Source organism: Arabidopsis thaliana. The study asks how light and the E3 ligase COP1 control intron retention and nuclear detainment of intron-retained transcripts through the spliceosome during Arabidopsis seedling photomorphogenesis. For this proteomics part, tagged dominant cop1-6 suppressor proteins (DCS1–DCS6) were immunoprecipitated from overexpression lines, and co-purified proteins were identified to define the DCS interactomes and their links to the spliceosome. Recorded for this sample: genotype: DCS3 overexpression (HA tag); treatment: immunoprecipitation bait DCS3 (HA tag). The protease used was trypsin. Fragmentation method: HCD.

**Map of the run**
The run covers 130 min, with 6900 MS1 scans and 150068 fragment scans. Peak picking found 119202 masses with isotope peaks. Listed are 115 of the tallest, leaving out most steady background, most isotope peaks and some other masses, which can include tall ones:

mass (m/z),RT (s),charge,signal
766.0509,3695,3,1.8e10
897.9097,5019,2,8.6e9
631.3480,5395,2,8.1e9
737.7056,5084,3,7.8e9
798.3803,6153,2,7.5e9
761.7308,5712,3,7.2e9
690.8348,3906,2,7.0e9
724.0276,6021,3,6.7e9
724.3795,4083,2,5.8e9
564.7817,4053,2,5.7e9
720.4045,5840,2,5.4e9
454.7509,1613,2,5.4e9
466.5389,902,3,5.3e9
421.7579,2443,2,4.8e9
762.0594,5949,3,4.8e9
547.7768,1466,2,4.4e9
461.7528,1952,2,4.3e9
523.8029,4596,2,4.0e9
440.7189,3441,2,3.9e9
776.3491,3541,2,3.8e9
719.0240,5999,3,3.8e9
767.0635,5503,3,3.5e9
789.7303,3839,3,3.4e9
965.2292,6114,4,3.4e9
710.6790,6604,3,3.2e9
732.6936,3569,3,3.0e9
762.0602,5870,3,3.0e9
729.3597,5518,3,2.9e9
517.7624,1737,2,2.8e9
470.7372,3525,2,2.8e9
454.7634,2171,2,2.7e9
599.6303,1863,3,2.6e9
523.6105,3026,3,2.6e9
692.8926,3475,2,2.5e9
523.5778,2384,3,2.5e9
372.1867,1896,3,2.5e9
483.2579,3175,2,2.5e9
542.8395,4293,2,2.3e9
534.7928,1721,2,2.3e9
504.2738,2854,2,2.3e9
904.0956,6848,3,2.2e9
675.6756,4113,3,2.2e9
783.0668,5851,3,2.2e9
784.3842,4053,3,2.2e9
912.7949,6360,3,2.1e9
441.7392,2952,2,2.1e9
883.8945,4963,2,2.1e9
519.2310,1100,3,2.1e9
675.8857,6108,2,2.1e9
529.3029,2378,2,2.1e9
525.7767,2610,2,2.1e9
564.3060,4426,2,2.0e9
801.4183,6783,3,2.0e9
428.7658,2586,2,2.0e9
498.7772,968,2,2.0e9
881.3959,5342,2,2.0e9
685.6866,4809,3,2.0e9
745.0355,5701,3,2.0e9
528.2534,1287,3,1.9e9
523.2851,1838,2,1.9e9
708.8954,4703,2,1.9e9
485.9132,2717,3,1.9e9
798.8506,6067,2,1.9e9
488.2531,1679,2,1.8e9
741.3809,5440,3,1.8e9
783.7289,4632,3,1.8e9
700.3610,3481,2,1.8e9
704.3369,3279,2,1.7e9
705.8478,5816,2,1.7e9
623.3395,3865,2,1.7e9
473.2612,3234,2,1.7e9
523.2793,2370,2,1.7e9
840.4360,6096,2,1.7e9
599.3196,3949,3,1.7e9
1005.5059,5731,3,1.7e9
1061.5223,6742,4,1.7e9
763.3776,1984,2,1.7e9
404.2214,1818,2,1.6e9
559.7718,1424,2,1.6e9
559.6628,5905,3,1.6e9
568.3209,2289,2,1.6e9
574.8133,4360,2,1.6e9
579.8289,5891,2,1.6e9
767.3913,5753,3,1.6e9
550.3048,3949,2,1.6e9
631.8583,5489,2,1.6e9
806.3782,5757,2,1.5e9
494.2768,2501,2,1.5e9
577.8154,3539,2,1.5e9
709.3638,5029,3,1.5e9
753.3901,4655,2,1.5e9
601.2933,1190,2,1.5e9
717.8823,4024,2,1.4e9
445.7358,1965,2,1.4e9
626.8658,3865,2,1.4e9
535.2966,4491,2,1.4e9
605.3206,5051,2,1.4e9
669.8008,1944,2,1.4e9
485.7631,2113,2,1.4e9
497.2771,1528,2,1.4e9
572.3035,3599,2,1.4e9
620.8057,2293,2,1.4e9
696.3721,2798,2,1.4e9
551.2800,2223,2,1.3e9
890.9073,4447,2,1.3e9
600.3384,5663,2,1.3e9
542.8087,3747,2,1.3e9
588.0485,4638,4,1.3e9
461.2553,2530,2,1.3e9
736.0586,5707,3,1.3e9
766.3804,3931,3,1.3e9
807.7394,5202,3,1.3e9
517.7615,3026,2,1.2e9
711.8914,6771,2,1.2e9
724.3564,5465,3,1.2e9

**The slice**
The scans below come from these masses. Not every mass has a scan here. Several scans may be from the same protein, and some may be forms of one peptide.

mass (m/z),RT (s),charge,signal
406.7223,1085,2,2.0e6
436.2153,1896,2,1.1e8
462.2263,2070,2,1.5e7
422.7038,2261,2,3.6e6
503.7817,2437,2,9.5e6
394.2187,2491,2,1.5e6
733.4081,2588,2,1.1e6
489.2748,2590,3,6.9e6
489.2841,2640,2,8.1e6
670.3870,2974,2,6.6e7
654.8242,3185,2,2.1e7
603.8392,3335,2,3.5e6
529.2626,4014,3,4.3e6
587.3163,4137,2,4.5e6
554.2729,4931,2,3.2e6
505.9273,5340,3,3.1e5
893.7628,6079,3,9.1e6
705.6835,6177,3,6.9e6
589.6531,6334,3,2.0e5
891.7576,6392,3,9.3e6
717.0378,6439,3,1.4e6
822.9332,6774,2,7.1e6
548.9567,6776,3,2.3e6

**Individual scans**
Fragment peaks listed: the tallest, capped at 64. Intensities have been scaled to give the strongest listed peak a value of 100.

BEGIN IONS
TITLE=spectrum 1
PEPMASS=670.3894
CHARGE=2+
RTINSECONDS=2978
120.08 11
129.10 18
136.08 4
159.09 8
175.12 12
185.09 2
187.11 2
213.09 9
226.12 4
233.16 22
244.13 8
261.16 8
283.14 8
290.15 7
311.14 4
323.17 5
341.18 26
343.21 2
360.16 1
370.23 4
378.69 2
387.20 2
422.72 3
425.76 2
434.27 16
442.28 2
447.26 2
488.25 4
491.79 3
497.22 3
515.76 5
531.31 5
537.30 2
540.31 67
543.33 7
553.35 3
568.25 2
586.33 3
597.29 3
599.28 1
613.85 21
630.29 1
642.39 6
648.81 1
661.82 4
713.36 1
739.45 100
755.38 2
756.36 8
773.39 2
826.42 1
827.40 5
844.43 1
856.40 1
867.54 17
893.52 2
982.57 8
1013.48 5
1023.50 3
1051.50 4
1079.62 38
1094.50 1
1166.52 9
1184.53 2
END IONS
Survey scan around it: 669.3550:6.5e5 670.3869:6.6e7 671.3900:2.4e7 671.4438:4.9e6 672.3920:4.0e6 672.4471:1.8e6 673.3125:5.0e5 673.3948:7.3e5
Candidate sequences:
1. IFPDKPVTVRPA 99%
Source protein: Large ribosomal subunit protein uL16c (rpl16, P56793)
Annotation: 120.08 -> F immonium | 185.09 -> int PD-28 | 187.11 -> y2 | 213.09 -> int PD | 233.16 -> a2 | 244.13 -> int DK | 261.16 -> b2 | 341.18 -> b6-17^2+ | 343.21 -> y3 | 360.16 -> int FPD | 370.23 -> y7^2+ | 425.76 -> y8-17^2+ | 434.27 -> y8^2+ | 442.28 -> y4 | 488.25 -> int FPDK | 491.79 -> y9^2+ | 531.31 -> y10-18^2+ | 537.30 -> int PDKPV | 540.31 -> y10^2+ | 543.33 -> y5 | 553.35 -> int PVTVR | 613.85 -> y11^2+ | 642.39 -> y6 | 739.45 -> y7 | 867.54 -> y8 | 982.57 -> y9 | 1079.62 -> y10

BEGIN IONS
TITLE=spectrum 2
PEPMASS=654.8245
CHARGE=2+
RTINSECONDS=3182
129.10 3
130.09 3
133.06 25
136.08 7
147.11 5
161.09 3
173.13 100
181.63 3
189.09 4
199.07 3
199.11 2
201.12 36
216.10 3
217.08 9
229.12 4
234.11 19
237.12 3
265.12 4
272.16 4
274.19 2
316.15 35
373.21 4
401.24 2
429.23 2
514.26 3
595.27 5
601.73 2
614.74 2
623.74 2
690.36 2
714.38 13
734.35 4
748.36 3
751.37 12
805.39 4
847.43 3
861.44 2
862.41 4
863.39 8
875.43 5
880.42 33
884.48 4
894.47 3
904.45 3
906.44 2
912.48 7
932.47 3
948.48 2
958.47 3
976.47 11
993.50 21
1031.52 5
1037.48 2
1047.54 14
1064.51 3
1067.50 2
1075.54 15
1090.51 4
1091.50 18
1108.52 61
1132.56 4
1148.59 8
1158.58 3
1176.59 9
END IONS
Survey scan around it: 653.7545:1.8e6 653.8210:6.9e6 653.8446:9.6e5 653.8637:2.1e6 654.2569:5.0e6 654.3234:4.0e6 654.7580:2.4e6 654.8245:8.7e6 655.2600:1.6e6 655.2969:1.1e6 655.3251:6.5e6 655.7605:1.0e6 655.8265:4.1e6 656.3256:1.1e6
Candidate sequences:
1. SLDIERPTYTN 99%
Source protein: Tubulin alpha-5 chain (TUBA5, B9DHQ0)
Annotation: 133.06 -> y1 | 136.08 -> Y immonium | 173.13 -> a2 | 199.11 -> int PT | 201.12 -> b2 | 216.10 -> y2-18 | 217.08 -> y2-17 | 229.12 -> int LD | 234.11 -> y2 | 237.12 -> int TY-28 | 265.12 -> int TY | 316.15 -> b3 | 401.24 -> a4 | 429.23 -> b4 | 514.26 -> int DIER | 595.27 -> y5 | 714.38 -> b6 | 734.35 -> y6-17 | 751.37 -> y6 | 862.41 -> y7-18 | 863.39 -> y7-17 | 880.42 -> y7 | 884.48 -> a8 | 894.47 -> b8-18 | 912.48 -> b8 | 976.47 -> y8-17 | 993.50 -> y8 | 1047.54 -> a9 | 1075.54 -> b9 | 1090.51 -> y9-18 | 1091.50 -> y9-17 | 1108.52 -> y9 | 1148.59 -> a10 | 1158.58 -> b10-18 | 1176.59 -> b10

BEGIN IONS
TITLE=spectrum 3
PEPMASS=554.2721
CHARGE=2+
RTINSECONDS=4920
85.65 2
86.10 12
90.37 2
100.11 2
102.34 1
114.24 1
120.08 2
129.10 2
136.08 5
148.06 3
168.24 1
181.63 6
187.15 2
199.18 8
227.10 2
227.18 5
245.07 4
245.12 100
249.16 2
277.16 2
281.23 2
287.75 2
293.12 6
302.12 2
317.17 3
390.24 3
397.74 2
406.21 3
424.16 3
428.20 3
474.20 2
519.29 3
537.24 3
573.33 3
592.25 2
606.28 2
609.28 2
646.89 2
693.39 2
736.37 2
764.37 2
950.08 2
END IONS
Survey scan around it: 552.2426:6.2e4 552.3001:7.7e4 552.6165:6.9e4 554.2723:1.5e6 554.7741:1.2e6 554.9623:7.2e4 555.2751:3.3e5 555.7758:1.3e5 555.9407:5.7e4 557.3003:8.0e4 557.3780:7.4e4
Candidate sequences:
1. ILYEMGGVPE 99%
Source protein: Large ribosomal subunit protein uL16c (rpl16, P56793)
Annotation: 86.10 -> L/I immonium | 136.08 -> Y immonium | 148.06 -> y1 | 199.18 -> a2 | 227.10 -> y2-18 | 227.18 -> b2 | 245.12 -> y2 | 249.16 -> int LY-28 | 277.16 -> int LY | 293.12 -> int YE | 390.24 -> b3 | 406.21 -> int LYE | 424.16 -> int YEM | 519.29 -> b4 | 537.24 -> int LYEM | 736.37 -> a7 | 764.37 -> b7

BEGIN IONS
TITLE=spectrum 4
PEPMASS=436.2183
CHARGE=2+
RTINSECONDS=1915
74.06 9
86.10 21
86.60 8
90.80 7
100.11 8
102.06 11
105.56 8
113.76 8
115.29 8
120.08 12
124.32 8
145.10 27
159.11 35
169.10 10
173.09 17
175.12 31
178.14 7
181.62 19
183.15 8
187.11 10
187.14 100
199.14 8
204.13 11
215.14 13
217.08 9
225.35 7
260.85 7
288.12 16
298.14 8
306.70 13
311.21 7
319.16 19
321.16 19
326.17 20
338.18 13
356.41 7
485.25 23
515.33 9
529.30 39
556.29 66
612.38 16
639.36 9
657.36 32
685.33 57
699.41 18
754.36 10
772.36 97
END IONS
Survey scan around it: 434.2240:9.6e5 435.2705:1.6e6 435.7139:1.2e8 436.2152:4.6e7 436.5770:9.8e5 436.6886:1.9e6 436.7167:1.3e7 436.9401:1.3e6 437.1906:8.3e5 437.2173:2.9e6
Candidate sequences:
1. VSEAFYR 99%
Source protein: Uncharacterized protein F15G16.80 (F15G16.80, Q9M369)
Annotation: 102.06 -> E immonium | 120.08 -> F immonium | 159.11 -> a2 | 169.10 -> b2-18 | 175.12 -> y1 | 187.11 -> b2 | 217.08 -> int SE | 288.12 -> int SEA | 298.14 -> b3-18 | 321.16 -> y2-17 | 338.18 -> y2 | 485.25 -> y3 | 556.29 -> y4 | 685.33 -> y5 | 754.36 -> y6-18 | 772.36 -> y6

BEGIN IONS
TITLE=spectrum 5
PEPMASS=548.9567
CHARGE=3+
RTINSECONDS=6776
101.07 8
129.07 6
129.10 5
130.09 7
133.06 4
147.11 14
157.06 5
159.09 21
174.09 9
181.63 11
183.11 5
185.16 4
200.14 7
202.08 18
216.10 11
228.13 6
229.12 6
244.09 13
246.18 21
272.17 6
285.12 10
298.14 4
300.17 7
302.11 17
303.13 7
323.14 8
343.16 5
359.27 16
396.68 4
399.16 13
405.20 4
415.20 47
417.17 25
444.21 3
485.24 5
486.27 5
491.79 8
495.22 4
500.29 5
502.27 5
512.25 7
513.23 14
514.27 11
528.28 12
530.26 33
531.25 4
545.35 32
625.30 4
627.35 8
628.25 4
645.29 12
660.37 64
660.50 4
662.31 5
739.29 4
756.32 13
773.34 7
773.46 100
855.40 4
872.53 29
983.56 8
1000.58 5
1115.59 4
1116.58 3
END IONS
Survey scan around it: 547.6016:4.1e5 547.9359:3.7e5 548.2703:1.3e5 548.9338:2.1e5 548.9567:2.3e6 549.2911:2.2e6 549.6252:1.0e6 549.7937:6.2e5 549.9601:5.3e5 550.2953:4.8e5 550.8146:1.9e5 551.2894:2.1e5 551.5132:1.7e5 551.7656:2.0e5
Candidate sequences:
1. NSTNIDQVIDWLVK 99%
Source protein: ADP-ribosylation factor-like protein 8b (ARL8B, Q93Y31) (or a close relative)
Annotation: 101.07 -> Q immonium | 129.10 -> y1-18 | 130.09 -> y1-17 | 147.11 -> y1 | 159.09 -> W immonium | 174.09 -> a2 | 200.14 -> int NI-28 | 202.08 -> b2 | 216.10 -> int TN | 228.13 -> int NI | 229.12 -> int ID | 244.09 -> int DQ | 246.18 -> y2 | 272.17 -> int WL-28 | 285.12 -> b3-18 | 300.17 -> int WL | 302.11 -> int DW | 303.13 -> b3 | 343.16 -> int NID | 359.27 -> y3 | 399.16 -> b4-18 | 415.20 -> int IDW | 417.17 -> b4 | 444.21 -> int TNID | 491.79 -> y8-18^2+ | 502.27 -> a5 | 512.25 -> b5-18 | 513.23 -> b5-17 | 514.27 -> int VIDW | 528.28 -> int IDWL | 530.26 -> b5 | 545.35 -> y4 | 628.25 -> b6-17 | 645.29 -> b6 | 660.37 -> y5 | 756.32 -> b7-17 | 773.34 -> b7 | 773.46 -> y6 | 872.53 -> y7 | 983.56 -> y8-17 | 1000.58 -> y8

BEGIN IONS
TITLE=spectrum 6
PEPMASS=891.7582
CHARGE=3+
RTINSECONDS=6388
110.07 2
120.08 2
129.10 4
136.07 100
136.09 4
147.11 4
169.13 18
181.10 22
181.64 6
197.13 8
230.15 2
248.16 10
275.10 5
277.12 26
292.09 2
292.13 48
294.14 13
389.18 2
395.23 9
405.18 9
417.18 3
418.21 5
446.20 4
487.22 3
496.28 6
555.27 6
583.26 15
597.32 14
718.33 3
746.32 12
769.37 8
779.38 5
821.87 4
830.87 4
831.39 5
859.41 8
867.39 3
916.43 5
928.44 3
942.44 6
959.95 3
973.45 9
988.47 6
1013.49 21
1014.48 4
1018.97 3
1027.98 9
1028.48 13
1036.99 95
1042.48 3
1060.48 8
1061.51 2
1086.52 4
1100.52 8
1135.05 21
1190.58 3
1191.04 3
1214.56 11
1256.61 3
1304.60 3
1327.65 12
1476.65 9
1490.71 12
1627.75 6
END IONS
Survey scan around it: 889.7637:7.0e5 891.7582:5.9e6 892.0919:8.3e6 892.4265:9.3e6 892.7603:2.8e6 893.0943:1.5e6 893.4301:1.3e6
Candidate sequences:
1. (+42.01)-AYQPVPGSGFHYLNSPFGDTTFTK 99%
Source protein: RRM domain-containing protein (AN1_LOCUS6684, A0A5S9WUV3)
Annotation: 110.07 -> H immonium | 120.08 -> F immonium | 129.10 -> y1-18 | 136.07 -> Y immonium | 147.11 -> y1 | 169.13 -> int PV-28 | 197.13 -> int PV | 230.15 -> y2-18 | 248.16 -> y2 | 277.12 -> b2 | 292.13 -> int YQ | 389.18 -> int YQP | 395.23 -> y3 | 405.18 -> b3 | 417.18 -> int PFGD | 446.20 -> int NSPF | 496.28 -> y4 | 583.26 -> int PGSGFH | 597.32 -> y5 | 769.37 -> y7 | 916.43 -> y8 | 959.95 -> y17^2+ | 988.47 -> y18^2+ | 1013.49 -> y9 | 1027.98 -> y19-18^2+ | 1028.48 -> b10-18 | 1036.99 -> y19^2+ | 1086.52 -> y20^2+ | 1100.52 -> y10 | 1135.05 -> y21^2+ | 1214.56 -> y11 | 1327.65 -> y12 | 1490.71 -> y13 | 1627.75 -> y14

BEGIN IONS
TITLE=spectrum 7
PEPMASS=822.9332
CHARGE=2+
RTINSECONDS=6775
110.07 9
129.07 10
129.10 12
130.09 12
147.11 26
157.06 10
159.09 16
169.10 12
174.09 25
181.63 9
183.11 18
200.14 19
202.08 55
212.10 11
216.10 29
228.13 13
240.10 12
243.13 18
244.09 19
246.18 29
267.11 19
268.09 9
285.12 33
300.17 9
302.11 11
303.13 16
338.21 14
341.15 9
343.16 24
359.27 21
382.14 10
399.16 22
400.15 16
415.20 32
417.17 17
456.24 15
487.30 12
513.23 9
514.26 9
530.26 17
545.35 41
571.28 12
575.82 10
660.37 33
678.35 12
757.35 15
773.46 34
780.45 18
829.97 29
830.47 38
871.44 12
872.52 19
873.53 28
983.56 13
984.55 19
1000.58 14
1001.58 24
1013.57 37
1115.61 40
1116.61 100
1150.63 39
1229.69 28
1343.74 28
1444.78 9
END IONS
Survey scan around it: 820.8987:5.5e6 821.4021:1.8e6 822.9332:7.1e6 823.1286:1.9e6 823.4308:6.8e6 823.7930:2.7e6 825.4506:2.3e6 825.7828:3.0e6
The same neutral mass as scan 5, in a different charge state and at about the same time. The peaks in common include that scan's y1, y2, y3, y4, y5, y6, y7 and y8.
Candidate sequences:
1. NSTNIDQVIDWLVK 99%
Source protein: ADP-ribosylation factor-like protein 8b (ARL8B, Q93Y31) (or a close relative)
Annotation: 129.10 -> y1-18 | 130.09 -> y1-17 | 147.11 -> y1 | 159.09 -> W immonium | 174.09 -> a2 | 202.08 -> b2 | 246.18 -> y2 | 285.12 -> b3-18 | 303.13 -> b3 | 343.16 -> int NID | 359.27 -> y3 | 399.16 -> b4-18 | 415.20 -> int IDW | 417.17 -> b4 | 456.24 -> int IDQV | 513.23 -> b5-17 | 530.26 -> b5 | 545.35 -> y4 | 660.37 -> y5 | 773.46 -> y6 | 872.52 -> y7 | 983.56 -> y8-17 | 1000.58 -> y8 | 1115.61 -> y9

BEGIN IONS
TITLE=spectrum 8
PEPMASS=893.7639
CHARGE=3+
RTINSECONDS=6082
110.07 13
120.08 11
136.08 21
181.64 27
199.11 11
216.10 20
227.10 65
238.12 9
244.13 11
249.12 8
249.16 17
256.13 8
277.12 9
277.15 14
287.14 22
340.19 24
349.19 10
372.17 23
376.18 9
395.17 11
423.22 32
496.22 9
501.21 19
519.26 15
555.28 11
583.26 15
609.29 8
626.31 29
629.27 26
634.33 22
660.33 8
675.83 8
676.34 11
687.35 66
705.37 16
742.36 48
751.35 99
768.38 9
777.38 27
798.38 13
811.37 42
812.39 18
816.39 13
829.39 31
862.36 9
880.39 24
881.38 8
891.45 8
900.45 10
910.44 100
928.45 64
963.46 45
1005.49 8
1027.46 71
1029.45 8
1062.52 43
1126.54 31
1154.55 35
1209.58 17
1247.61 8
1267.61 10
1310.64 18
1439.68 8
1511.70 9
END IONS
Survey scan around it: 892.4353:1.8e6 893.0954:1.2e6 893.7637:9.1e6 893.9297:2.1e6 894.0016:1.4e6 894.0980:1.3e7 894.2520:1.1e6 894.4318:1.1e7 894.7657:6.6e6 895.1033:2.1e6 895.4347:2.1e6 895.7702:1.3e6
Candidate sequences:
1. AYHEQLSVPEITNAVFEPASM(+15.99)MAK 85%
2. AYHEQLSVPEITNAVFEPASMM(+15.99)AK 10%
The site of the modification is ambiguous.
Source protein: Tubulin alpha-5 chain (TUBA5, B9DHQ0)
Annotation (top candidate): 110.07 -> H immonium | 120.08 -> F immonium | 136.08 -> Y immonium | 199.11 -> int PE-28 | 216.10 -> int TN | 227.10 -> int PE | 238.12 -> int PAS-18 | 256.13 -> int PAS | 287.14 -> int TNA | 340.19 -> int PEI | 349.19 -> y3 | 372.17 -> b3 | 376.18 -> y7^2+ | 395.17 -> int HEQ | 496.22 -> y4 | 501.21 -> b4 | 519.26 -> y5-64 | 555.28 -> int PEITN | 583.26 -> y5 | 626.31 -> int PEITNA | 629.27 -> b5 | 634.33 -> b11^2+ | 675.83 -> b12-18^2+ | 676.34 -> b12-17^2+ | 687.35 -> y7-64 | 742.36 -> b6 | 751.35 -> y7 | 768.38 -> b14-18^2+ | 777.38 -> b14^2+ | 811.37 -> b7-18 | 816.39 -> y8-64 | 829.39 -> b7 | 880.39 -> y8 | 891.45 -> b16-18^2+ | 900.45 -> b16^2+ | 910.44 -> b8-18 | 928.45 -> b8 | 963.46 -> y9-64 | 1027.46 -> y9 | 1126.54 -> y10 | 1154.55 -> b10 | 1247.61 -> y12-64

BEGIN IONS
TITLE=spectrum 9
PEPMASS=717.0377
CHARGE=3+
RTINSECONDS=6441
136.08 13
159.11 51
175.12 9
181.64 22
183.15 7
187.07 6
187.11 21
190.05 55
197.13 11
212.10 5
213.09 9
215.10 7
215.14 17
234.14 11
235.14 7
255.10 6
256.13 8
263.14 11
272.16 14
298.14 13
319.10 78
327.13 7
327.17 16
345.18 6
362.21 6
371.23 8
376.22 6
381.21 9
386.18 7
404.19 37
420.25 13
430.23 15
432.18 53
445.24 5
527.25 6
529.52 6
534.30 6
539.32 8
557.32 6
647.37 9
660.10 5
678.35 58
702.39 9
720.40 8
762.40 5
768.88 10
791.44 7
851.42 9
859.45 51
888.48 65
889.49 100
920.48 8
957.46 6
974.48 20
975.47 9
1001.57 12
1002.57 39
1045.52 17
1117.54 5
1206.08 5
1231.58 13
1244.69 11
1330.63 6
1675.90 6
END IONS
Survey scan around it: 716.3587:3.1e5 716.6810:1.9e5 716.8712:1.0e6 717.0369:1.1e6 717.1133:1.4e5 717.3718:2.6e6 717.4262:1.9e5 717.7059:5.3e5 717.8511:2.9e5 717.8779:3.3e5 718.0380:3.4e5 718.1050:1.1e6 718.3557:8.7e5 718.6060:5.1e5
Candidate sequences:
1. SVSAIVYVVDAADPDNLSVSK 99%
Source protein: ADP-ribosylation factor-like protein 8b (ARL8B, Q93Y31)
Annotation: 136.08 -> Y immonium | 159.11 -> a2 | 187.11 -> b2 | 234.14 -> y2 | 256.13 -> b3-18 | 272.16 -> int SAI | 327.13 -> int PDN | 327.17 -> b4-18 | 345.18 -> b4 | 371.23 -> int VSAI | 376.22 -> int IVY | 420.25 -> y4 | 430.23 -> y8^2+ | 539.32 -> b6-18 | 557.32 -> b6 | 647.37 -> y6 | 702.39 -> b7-18 | 720.40 -> b7 | 762.40 -> y7 | 859.45 -> y8 | 957.46 -> y9-17 | 974.48 -> y9 | 1045.52 -> y10 | 1231.58 -> y12 | 1330.63 -> y13

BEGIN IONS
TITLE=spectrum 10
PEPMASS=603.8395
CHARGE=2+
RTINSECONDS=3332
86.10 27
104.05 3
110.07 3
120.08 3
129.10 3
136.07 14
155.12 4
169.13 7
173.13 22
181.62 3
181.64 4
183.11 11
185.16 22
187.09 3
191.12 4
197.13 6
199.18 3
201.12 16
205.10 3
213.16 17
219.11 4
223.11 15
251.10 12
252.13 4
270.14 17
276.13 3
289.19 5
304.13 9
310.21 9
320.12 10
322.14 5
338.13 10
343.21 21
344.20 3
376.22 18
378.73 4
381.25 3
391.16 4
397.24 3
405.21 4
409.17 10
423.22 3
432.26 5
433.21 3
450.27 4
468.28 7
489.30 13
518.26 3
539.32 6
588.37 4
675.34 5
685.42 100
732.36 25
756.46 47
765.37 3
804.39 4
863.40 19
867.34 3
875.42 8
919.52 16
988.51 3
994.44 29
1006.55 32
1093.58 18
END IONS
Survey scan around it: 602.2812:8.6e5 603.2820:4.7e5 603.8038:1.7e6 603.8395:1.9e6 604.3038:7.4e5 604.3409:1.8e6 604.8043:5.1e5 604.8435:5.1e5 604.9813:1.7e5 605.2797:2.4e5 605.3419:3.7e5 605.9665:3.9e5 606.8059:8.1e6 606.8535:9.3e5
Candidate sequences:
1. LSSYAPVISAAK 99%
Source protein: Tubulin alpha-5 chain (TUBA5, B9DHQ0)
Annotation: 86.10 -> L/I immonium | 129.10 -> y1-18 | 136.07 -> Y immonium | 169.13 -> int PV-28 | 173.13 -> a2 | 183.11 -> b2-18 | 185.16 -> int VI-28 | 197.13 -> int PV | 201.12 -> b2 | 213.16 -> int VI | 223.11 -> int SY-28 | 251.10 -> int SY | 270.14 -> b3-18 | 289.19 -> y3 | 304.13 -> int SYA-18 | 310.21 -> int PVI | 320.12 -> int SSY-18 | 322.14 -> int SYA | 338.13 -> int SSY | 343.21 -> y7^2+ | 376.22 -> y4 | 378.73 -> y8^2+ | 381.25 -> int APVI | 397.24 -> int PVIS | 409.17 -> int SSYA | 433.21 -> b4-18 | 468.28 -> int PVISA | 489.30 -> y5 | 539.32 -> int PVISAA | 588.37 -> y6 | 685.42 -> y7 | 756.46 -> y8 | 919.52 -> y9 | 1006.55 -> y10 | 1093.58 -> y11

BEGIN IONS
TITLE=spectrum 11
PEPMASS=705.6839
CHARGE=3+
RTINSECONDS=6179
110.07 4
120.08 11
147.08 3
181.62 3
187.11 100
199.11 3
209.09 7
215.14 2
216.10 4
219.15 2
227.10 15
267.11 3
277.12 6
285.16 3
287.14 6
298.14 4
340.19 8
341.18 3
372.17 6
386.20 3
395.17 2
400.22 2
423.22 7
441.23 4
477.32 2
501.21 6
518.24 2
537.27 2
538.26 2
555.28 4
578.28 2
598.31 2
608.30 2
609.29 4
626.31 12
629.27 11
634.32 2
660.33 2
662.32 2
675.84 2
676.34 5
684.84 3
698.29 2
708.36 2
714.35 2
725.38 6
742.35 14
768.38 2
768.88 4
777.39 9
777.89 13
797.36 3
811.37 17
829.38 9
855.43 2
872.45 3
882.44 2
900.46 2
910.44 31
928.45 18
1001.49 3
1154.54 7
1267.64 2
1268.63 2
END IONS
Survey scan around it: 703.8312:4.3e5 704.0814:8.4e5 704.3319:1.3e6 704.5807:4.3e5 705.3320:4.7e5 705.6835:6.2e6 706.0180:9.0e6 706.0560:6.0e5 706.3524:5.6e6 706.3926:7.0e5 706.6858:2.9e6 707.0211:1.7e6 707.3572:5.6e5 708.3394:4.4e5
Against scan 8, this peptide measures about 564.24 Da lighter. Shared peaks include that scan's b5, b6, b7, b8, b10, b11^2+, b14^2+ and b16^2+. Moved by the same mass: scan 8's y7 to 187.11 (y2 here).
Candidate sequences:
1. AYHEQLSVPEITNAVFEPA 99%
Source protein: Tubulin alpha-5 chain (TUBA5, B9DHQ0)
Annotation: 110.07 -> H immonium | 120.08 -> F immonium | 187.11 -> y2 | 199.11 -> int PE-28 | 209.09 -> int PE-18 | 215.14 -> int IT | 216.10 -> int TN | 227.10 -> int PE | 267.11 -> int HE | 277.12 -> int FE | 285.16 -> int NAV | 287.14 -> int TNA | 298.14 -> y3-18 | 340.19 -> int PEI | 372.17 -> b3 | 386.20 -> int TNAV | 395.17 -> int HEQ | 400.22 -> int ITNA | 441.23 -> int PEIT | 501.21 -> b4 | 555.28 -> int PEITN | 626.31 -> int PEITNA | 629.27 -> b5 | 634.32 -> b11^2+ | 675.84 -> b12-18^2+ | 684.84 -> b12^2+ | 714.35 -> a6 | 742.35 -> b6 | 768.38 -> b14-18^2+ | 768.88 -> b14-17^2+ | 777.39 -> b14^2+ | 777.89 -> b14^2+ iso1 | 811.37 -> b7-18 | 829.38 -> b7 | 900.46 -> b16^2+ | 910.44 -> b8-18 | 928.45 -> b8 | 1154.54 -> b10 | 1267.64 -> b11

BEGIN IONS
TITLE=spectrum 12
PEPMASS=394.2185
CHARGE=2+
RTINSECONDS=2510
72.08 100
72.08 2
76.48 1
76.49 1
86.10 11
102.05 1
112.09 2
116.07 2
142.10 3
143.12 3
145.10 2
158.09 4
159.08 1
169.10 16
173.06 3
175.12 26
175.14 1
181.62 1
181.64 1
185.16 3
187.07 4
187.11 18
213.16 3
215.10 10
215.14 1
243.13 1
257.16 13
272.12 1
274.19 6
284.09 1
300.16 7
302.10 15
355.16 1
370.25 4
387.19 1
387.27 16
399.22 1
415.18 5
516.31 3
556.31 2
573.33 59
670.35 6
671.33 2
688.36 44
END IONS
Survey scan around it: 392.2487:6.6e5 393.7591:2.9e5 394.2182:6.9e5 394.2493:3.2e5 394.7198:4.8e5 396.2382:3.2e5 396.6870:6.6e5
Candidate sequences:
1. DVGELRV 90%
Source protein: Uncharacterized protein F15G16.80 (F15G16.80, Q9M369)
Annotation: 72.08 -> V immonium | 86.10 -> L/I immonium | 102.05 -> E immonium | 112.09 -> R-17 immonium | 159.08 -> int GE-28 | 187.07 -> int GE | 187.11 -> a2 | 215.10 -> b2 | 215.14 -> int EL-28 | 243.13 -> int EL | 257.16 -> y2-17 | 272.12 -> b3 | 274.19 -> y2 | 300.16 -> int GEL | 370.25 -> y3-17 | 387.27 -> y3 | 399.22 -> int VGEL | 516.31 -> y4 | 556.31 -> y5-17 | 573.33 -> y5 | 670.35 -> b6

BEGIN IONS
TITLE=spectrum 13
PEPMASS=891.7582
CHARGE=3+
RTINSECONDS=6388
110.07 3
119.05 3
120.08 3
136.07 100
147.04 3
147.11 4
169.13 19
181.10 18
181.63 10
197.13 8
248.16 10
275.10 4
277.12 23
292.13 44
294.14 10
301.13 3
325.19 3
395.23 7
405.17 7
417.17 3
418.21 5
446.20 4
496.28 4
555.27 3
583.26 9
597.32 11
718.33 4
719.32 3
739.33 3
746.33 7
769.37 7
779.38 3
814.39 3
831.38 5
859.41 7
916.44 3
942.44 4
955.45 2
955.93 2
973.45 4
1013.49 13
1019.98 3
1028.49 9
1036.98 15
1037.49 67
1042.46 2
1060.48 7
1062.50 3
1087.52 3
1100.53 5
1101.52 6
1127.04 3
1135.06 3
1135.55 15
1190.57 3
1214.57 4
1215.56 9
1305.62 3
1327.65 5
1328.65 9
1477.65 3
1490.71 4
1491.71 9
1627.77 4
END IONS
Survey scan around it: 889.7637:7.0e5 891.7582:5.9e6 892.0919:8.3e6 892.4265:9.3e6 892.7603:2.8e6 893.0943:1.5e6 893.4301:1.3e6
The same precursor as scan 6 and at about the same time. Shared peaks include scan 6's y8, y9, y10, y11, y12, y13, y14 and y19^2+.
Candidate sequences:
1. (+42.01)-AYQPVPGSGFHYLNSPFGDTTFTK 99%
Source protein: RRM domain-containing protein (AN1_LOCUS6684, A0A5S9WUV3)
Annotation: 110.07 -> H immonium | 120.08 -> F immonium | 136.07 -> Y immonium | 147.11 -> y1 | 169.13 -> int PV-28 | 197.13 -> int PV | 248.16 -> y2 | 277.12 -> b2 | 292.13 -> int YQ | 301.13 -> int HY | 325.19 -> int QPV | 395.23 -> y3 | 405.17 -> b3 | 417.17 -> int PFGD | 446.20 -> int NSPF | 496.28 -> y4 | 583.26 -> int PGSGFH | 597.32 -> y5 | 769.37 -> y7 | 814.39 -> y14^2+ | 916.44 -> y8 | 1013.49 -> y9 | 1028.49 -> b10-18 | 1036.98 -> y19^2+ | 1100.53 -> y10 | 1190.57 -> y22-17^2+ | 1214.57 -> y11 | 1327.65 -> y12 | 1490.71 -> y13 | 1627.77 -> y14

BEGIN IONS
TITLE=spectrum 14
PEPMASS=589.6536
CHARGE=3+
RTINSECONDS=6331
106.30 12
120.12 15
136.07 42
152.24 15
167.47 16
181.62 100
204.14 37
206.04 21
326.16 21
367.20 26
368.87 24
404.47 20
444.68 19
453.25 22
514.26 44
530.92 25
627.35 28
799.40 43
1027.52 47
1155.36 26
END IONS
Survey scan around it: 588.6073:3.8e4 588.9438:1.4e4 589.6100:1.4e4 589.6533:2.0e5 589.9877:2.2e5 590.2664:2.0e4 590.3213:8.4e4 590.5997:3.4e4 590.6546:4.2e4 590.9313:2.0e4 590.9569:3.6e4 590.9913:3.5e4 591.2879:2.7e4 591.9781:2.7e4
Candidate sequences:
1. YGPRPLDLDILFYGK 90%
Source protein: Folate synthesis bifunctional protein, mitochondrial (MitHPPK/DHPS, Q9SZV3) (or a close relative)
Annotation: 136.07 -> Y immonium | 204.14 -> y2 | 367.20 -> y3 | 514.26 -> y4 | 627.35 -> y5 | 799.40 -> b7 | 1027.52 -> b9

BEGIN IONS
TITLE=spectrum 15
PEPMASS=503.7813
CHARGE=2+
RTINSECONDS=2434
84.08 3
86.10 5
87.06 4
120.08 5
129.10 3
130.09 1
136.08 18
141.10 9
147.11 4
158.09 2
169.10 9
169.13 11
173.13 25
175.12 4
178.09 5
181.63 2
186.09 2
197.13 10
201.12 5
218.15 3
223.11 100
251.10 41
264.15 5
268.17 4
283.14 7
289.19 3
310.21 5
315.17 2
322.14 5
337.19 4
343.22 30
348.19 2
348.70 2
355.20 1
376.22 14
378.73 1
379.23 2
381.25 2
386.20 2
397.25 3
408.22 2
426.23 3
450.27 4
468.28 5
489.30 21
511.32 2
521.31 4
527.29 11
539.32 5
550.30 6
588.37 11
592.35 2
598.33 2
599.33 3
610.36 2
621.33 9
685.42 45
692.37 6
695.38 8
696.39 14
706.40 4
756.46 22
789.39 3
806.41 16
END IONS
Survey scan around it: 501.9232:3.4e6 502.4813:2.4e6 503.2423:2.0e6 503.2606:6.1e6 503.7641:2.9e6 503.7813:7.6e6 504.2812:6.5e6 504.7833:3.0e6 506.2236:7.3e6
Against scan 10, this peptide measures about 200.12 Da lighter. Recurring here: that scan's y3, y4, y5, y6, y7, y7^2+, y8 and y8^2+.
Candidate sequences:
1. SYAPVISAAK 99%
Source protein: Tubulin alpha-5 chain (TUBA5, B9DHQ0)
Annotation: 84.08 -> K-17 immonium | 86.10 -> L/I immonium | 129.10 -> y1-18 | 130.09 -> y1-17 | 136.08 -> Y immonium | 141.10 -> int AP-28 | 147.11 -> y1 | 169.10 -> int AP | 169.13 -> int PV-28 | 197.13 -> int PV | 201.12 -> y2-17 | 218.15 -> y2 | 223.11 -> a2 | 251.10 -> b2 | 268.17 -> int APV | 289.19 -> y3 | 310.21 -> int PVI | 322.14 -> b3 | 343.22 -> y7^2+ | 376.22 -> y4 | 378.73 -> y8^2+ | 381.25 -> int APVI | 397.25 -> int PVIS | 468.28 -> int PVISA | 489.30 -> y5 | 539.32 -> int PVISAA | 588.37 -> y6 | 685.42 -> y7 | 756.46 -> y8

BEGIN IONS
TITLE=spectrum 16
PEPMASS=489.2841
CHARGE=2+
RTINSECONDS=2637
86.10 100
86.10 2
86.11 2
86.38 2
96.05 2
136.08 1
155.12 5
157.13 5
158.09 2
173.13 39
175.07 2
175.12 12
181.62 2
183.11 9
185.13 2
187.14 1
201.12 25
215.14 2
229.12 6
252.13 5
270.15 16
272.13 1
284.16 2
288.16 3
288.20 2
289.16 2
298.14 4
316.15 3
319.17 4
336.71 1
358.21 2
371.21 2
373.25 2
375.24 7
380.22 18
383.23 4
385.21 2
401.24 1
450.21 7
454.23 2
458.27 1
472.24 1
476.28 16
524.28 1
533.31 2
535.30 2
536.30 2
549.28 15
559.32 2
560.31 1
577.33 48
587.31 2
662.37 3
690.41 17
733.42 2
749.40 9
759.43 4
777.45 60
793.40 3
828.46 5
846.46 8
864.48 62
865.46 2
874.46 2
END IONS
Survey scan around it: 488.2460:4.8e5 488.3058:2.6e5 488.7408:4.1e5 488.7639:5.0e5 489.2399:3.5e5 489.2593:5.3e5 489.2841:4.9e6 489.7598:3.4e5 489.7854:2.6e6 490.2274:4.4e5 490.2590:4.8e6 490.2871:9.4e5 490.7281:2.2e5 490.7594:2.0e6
Candidate sequences:
1. ISSLTTSLR 99%
Source protein: Tubulin alpha-5 chain (TUBA5, B9DHQ0) (or a close relative)
Annotation: 86.10 -> L/I immonium | 158.09 -> y1-17 | 173.13 -> a2 | 175.07 -> int SS | 175.12 -> y1 | 183.11 -> b2-18 | 187.14 -> int LT-28 | 201.12 -> b2 | 215.14 -> int LT | 270.15 -> b3-18 | 288.16 -> b3 | 288.20 -> y2 | 336.71 -> y6-18^2+ | 358.21 -> y3-17 | 373.25 -> a4 | 375.24 -> y3 | 380.22 -> y7-18^2+ | 383.23 -> b4-18 | 401.24 -> b4 | 458.27 -> y4-18 | 476.28 -> y4 | 559.32 -> y5-18 | 560.31 -> y5-17 | 577.33 -> y5 | 690.41 -> y6 | 759.43 -> y7-18 | 777.45 -> y7 | 846.46 -> y8-18 | 864.48 -> y8

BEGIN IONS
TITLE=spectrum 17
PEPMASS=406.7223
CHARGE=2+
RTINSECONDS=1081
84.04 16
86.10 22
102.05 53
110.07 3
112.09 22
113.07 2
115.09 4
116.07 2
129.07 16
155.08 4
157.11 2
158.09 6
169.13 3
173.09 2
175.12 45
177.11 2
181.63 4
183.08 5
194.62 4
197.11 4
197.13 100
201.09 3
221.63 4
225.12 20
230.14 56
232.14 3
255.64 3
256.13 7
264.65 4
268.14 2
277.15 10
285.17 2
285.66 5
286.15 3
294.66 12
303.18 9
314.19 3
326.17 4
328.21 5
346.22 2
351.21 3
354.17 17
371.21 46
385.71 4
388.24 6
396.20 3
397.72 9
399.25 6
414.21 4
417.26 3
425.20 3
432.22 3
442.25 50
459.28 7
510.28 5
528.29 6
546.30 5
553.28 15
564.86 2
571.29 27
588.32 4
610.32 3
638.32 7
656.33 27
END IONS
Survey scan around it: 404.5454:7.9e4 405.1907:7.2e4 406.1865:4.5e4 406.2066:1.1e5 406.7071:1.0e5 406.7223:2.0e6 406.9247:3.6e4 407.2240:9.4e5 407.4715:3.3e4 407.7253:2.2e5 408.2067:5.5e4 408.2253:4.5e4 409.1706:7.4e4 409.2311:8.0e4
Candidate sequences:
1. (-17.03)-QIEAGRR 80%
2. none of these 20%
Source protein: Large ribosomal subunit protein uL16c (rpl16, P56793) (or a close relative), if the peptide is right
Annotation: 84.04 -> a1 | 86.10 -> L/I immonium | 102.05 -> E immonium | 112.09 -> R-17 immonium | 129.07 -> int AG | 157.11 -> y1-18 | 158.09 -> y1-17 | 173.09 -> int EA-28 | 175.12 -> y1 | 183.08 -> int EA-18 | 197.13 -> a2 | 201.09 -> int EA | 221.63 -> y4-17^2+ | 225.12 -> b2 | 230.14 -> y4^2+ | 285.17 -> int AGR | 285.66 -> y5-18^2+ | 286.15 -> y5-17^2+ | 294.66 -> y5^2+ | 314.19 -> y2-17 | 326.17 -> a3 | 351.21 -> y6^2+ | 354.17 -> b3 | 371.21 -> y3-17 | 388.24 -> y3 | 397.72 -> p-18^2+ | 414.21 -> int EAGR | 425.20 -> b4 | 442.25 -> y4-17 | 459.28 -> y4 | 571.29 -> y5-17 | 588.32 -> y5 | 638.32 -> b6

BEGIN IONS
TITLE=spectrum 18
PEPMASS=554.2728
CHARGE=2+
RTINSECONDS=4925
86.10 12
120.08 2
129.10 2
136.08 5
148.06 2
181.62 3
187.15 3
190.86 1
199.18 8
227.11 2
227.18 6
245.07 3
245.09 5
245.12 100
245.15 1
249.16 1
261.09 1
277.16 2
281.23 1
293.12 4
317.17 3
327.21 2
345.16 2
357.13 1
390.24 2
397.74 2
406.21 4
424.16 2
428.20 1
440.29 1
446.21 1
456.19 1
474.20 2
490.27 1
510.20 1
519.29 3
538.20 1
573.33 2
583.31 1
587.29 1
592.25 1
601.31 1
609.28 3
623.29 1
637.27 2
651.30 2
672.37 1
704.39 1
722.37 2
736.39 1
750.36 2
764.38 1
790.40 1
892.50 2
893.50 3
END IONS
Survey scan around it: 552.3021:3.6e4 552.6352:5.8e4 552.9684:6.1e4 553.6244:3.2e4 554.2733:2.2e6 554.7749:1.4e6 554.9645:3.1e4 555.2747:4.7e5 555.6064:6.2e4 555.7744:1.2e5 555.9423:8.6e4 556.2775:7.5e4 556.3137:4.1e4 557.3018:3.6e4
Same precursor as scan 3 and at about the same time. The peaks in common include that scan's b2, b3, b4, b7, y1 and y2.
Candidate sequences:
1. ILYEMGGVPE 99%
Source protein: Large ribosomal subunit protein uL16c (rpl16, P56793)
Annotation: 86.10 -> L/I immonium | 136.08 -> Y immonium | 148.06 -> y1 | 199.18 -> a2 | 227.11 -> y2-18 | 227.18 -> b2 | 245.12 -> y2 | 261.09 -> int EM | 277.16 -> int LY | 293.12 -> int YE | 345.16 -> int MGGV | 390.24 -> b3 | 406.21 -> int LYE | 519.29 -> b4 | 736.39 -> a7 | 764.38 -> b7

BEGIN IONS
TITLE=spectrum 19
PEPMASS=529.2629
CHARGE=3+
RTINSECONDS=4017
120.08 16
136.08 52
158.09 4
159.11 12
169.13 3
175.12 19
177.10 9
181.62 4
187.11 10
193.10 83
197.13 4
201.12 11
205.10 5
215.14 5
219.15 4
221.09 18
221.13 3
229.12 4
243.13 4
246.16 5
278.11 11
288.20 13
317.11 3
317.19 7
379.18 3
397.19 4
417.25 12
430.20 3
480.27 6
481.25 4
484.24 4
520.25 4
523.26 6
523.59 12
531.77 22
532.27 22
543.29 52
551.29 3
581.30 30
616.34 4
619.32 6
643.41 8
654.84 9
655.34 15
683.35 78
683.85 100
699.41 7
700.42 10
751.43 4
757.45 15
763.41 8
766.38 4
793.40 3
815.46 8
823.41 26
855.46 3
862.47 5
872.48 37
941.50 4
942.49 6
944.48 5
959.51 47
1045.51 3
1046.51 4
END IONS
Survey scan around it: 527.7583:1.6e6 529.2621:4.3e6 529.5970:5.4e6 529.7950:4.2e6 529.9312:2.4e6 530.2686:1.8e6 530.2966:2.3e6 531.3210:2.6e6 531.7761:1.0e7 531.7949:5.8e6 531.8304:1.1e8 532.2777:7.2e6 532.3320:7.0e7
Candidate sequences:
1. GYGFVTFRDPEAAR 99%
Source protein: RRM domain-containing protein (AN1_LOCUS6684, A0A5S9WUV3)
Annotation: 120.08 -> F immonium | 136.08 -> Y immonium | 158.09 -> y1-17 | 175.12 -> y1 | 177.10 -> int GF-28 | 193.10 -> a2 | 201.12 -> int VT | 205.10 -> int GF | 221.09 -> b2 | 246.16 -> y2 | 278.11 -> b3 | 317.19 -> y3 | 481.25 -> y8^2+ | 520.25 -> int TFRD | 523.26 -> p-18^3+ | 531.77 -> y9^2+ | 532.27 -> y9^2+ iso1 | 543.29 -> y5 | 581.30 -> y10^2+ | 654.84 -> y11^2+ | 683.35 -> y12^2+ | 683.85 -> y12^2+ iso1 | 1045.51 -> y9-17 | 1046.51 -> y9-17 iso1

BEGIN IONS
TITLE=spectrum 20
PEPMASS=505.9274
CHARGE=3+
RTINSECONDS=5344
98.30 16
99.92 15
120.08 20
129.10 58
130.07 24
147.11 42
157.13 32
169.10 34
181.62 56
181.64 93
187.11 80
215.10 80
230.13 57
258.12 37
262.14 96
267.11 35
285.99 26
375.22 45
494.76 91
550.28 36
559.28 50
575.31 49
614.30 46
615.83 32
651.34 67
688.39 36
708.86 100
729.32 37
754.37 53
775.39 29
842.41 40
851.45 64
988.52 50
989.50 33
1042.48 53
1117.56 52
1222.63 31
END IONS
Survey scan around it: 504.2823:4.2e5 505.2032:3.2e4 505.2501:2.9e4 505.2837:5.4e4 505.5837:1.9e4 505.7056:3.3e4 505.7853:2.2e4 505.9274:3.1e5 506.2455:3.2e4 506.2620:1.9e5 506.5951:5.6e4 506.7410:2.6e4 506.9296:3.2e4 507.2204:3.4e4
Candidate sequences:
1. VDAIEHYIAEIDK 99%
Source protein: Hyperosmolality-gated Ca2+ permeable channel 1.2 (OSCA1.2, Q5XEZ5)
Annotation: 129.10 -> y1-18 | 147.11 -> y1 | 187.11 -> a2 | 215.10 -> b2 | 262.14 -> y2 | 267.11 -> int EH | 375.22 -> y3 | 494.76 -> y8^2+ | 550.28 -> y9-18^2+ | 559.28 -> y9^2+ | 575.31 -> y5 | 615.83 -> y10^2+ | 651.34 -> y11^2+ | 688.39 -> y6 | 708.86 -> y12^2+ | 851.45 -> y7 | 988.52 -> y8 | 1117.56 -> y9

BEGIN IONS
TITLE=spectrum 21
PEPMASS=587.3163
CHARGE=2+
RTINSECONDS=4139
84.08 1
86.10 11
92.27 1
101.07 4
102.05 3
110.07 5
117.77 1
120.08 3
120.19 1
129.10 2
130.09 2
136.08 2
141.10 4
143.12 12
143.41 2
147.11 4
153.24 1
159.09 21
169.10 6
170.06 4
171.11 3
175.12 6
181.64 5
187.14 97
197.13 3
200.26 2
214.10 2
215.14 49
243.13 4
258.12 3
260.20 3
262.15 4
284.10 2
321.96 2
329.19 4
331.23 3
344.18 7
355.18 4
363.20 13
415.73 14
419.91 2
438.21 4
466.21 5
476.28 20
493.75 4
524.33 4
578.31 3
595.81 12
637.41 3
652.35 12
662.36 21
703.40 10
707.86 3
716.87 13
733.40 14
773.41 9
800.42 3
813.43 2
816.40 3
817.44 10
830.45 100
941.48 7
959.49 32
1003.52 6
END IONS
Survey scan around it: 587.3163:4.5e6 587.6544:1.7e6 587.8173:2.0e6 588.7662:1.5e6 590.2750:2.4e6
Candidate sequences:
1. TLEPAWITSR 99%
Source protein: Large ribosomal subunit protein uL16c (rpl16, P56793) (or a close relative)
Annotation: 86.10 -> L/I immonium | 102.05 -> E immonium | 141.10 -> int PA-28 | 159.09 -> W immonium | 169.10 -> int PA | 175.12 -> y1 | 187.14 -> a2 | 197.13 -> b2-18 | 215.14 -> b2 | 243.13 -> int LE | 258.12 -> int AW | 262.15 -> y2 | 344.18 -> b3 | 355.18 -> int PAW | 363.20 -> y3 | 415.73 -> y7^2+ | 476.28 -> y4 | 578.31 -> p-18^2+ | 662.36 -> y5 | 733.40 -> y6 | 813.43 -> y7-17 | 830.45 -> y7 | 941.48 -> y8-18 | 959.49 -> y8

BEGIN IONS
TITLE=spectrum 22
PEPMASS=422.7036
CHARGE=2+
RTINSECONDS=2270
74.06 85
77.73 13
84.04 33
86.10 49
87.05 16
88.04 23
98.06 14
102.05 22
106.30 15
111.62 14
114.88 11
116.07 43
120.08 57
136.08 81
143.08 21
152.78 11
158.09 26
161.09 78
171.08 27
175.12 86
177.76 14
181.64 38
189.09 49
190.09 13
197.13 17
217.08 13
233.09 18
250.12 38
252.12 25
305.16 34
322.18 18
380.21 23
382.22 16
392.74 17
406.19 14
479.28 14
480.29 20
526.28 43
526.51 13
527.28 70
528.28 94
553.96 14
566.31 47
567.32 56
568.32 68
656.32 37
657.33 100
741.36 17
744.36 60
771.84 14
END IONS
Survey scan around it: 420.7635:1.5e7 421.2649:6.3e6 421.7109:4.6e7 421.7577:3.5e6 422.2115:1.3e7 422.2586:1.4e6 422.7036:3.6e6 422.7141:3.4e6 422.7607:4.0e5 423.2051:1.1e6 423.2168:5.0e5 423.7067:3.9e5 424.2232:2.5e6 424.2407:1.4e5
Candidate sequences: unknown

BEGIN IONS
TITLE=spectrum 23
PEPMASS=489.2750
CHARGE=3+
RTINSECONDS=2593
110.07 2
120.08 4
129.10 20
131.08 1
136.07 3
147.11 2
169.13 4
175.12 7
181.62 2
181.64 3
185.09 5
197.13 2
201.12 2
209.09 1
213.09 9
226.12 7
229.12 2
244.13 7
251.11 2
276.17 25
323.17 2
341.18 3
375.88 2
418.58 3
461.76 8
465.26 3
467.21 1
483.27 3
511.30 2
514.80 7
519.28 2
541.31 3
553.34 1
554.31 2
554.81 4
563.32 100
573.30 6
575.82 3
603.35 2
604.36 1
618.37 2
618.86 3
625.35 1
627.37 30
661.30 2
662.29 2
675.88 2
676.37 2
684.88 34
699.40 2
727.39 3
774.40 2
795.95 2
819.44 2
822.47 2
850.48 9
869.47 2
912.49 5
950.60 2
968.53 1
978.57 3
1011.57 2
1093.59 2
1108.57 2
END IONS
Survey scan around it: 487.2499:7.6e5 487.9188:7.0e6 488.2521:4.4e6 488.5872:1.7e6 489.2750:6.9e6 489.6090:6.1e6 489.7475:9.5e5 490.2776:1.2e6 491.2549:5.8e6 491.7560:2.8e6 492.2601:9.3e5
Candidate sequences:
1. PDKPVTVRPAETR 99%
Source protein: Large ribosomal subunit protein uL16c (rpl16, P56793)
Annotation: 169.13 -> int PV-28 | 175.12 -> y1 | 185.09 -> a2 | 197.13 -> int PV | 201.12 -> int VT | 213.09 -> b2 | 244.13 -> int DK | 276.17 -> y2 | 323.17 -> b3-18 | 341.18 -> b3 | 375.88 -> y10^3+ | 418.58 -> y11^3+ | 465.26 -> y8^2+ | 483.27 -> p-18^3+ | 514.80 -> y9^2+ | 553.34 -> int PVTVR | 554.31 -> y10-18^2+ | 554.81 -> y10-17^2+ | 563.32 -> y10^2+ | 573.30 -> y5 | 618.37 -> y11-18^2+ | 618.86 -> y11-17^2+ | 627.37 -> y11^2+ | 676.37 -> y12-17^2+ | 684.88 -> y12^2+ | 912.49 -> y8-17

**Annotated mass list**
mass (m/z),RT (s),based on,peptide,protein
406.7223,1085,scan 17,(-17.03)-QIEAGRR (uncertain),"rpl16 (or a close relative), if the peptide is right"
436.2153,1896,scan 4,VSEAFYR,F15G16.80
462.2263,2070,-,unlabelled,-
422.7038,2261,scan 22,unlabelled,-
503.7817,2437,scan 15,SYAPVISAAK,TUBA5
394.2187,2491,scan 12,DVGELRV,F15G16.80
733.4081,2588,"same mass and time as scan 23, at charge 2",PDKPVTVRPAETR,rpl16
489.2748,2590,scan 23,PDKPVTVRPAETR,rpl16
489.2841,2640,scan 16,ISSLTTSLR,TUBA5 (or a close relative)
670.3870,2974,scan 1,IFPDKPVTVRPA,rpl16
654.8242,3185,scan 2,SLDIERPTYTN,TUBA5
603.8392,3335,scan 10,LSSYAPVISAAK,TUBA5
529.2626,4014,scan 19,GYGFVTFRDPEAAR,RRM domain-containing protein (A0A5S9WUV3)
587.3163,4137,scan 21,TLEPAWITSR,rpl16 (or a close relative)
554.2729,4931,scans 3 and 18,ILYEMGGVPE,rpl16
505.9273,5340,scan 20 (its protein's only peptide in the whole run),VDAIEHYIAEIDK,OSCA1.2 (rests on one peptide)
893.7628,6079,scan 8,AYHEQLSVPEITNAVFEPASM(+15.99)MAK (site uncertain),TUBA5
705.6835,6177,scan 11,AYHEQLSVPEITNAVFEPA,TUBA5
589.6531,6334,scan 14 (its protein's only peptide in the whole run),YGPRPLDLDILFYGK,MitHPPK/DHPS (or a close relative) (rests on one peptide)
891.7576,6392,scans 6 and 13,(+42.01)-AYQPVPGSGFHYLNSPFGDTTFTK,RRM domain-containing protein (A0A5S9WUV3)
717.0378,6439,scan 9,SVSAIVYVVDAADPDNLSVSK,ARL8B
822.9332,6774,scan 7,NSTNIDQVIDWLVK,ARL8B (or a close relative)
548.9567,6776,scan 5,NSTNIDQVIDWLVK,ARL8B (or a close relative)

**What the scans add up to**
- Scans 1, 3, 18, 21 and 23: 4 peptides of Large ribosomal subunit protein uL16c (rpl16, P56793). These scans cover residues 36-45, 68-82 and 102-111 of its 135 residues. 1 of the peptides could also come from a close relative. Scan 17 may belong here too.
- Scans 2, 8, 10, 11, 15 and 16: 6 peptides of Tubulin alpha-5 chain (TUBA5, B9DHQ0). These scans cover residues 216-226, 235-243 and 269-304 of its 450 residues. 1 of the peptides could also come from a close relative.
- Scans 4 and 12: 2 peptides of Uncharacterized protein F15G16.80 (F15G16.80, Q9M369). These scans cover residues 278-290 of its 1388 residues.
- Scans 5, 7 and 9: 2 peptides of ADP-ribosylation factor-like protein 8b (ARL8B, Q93Y31). These scans cover residues 87-107 and 165-178 of its 184 residues. 1 of the peptides could also come from a close relative.
- Scans 6, 13 and 19: 2 peptides of RRM domain-containing protein (AN1_LOCUS6684, A0A5S9WUV3). These scans cover residues 2-25 and 66-79 of its 337 residues.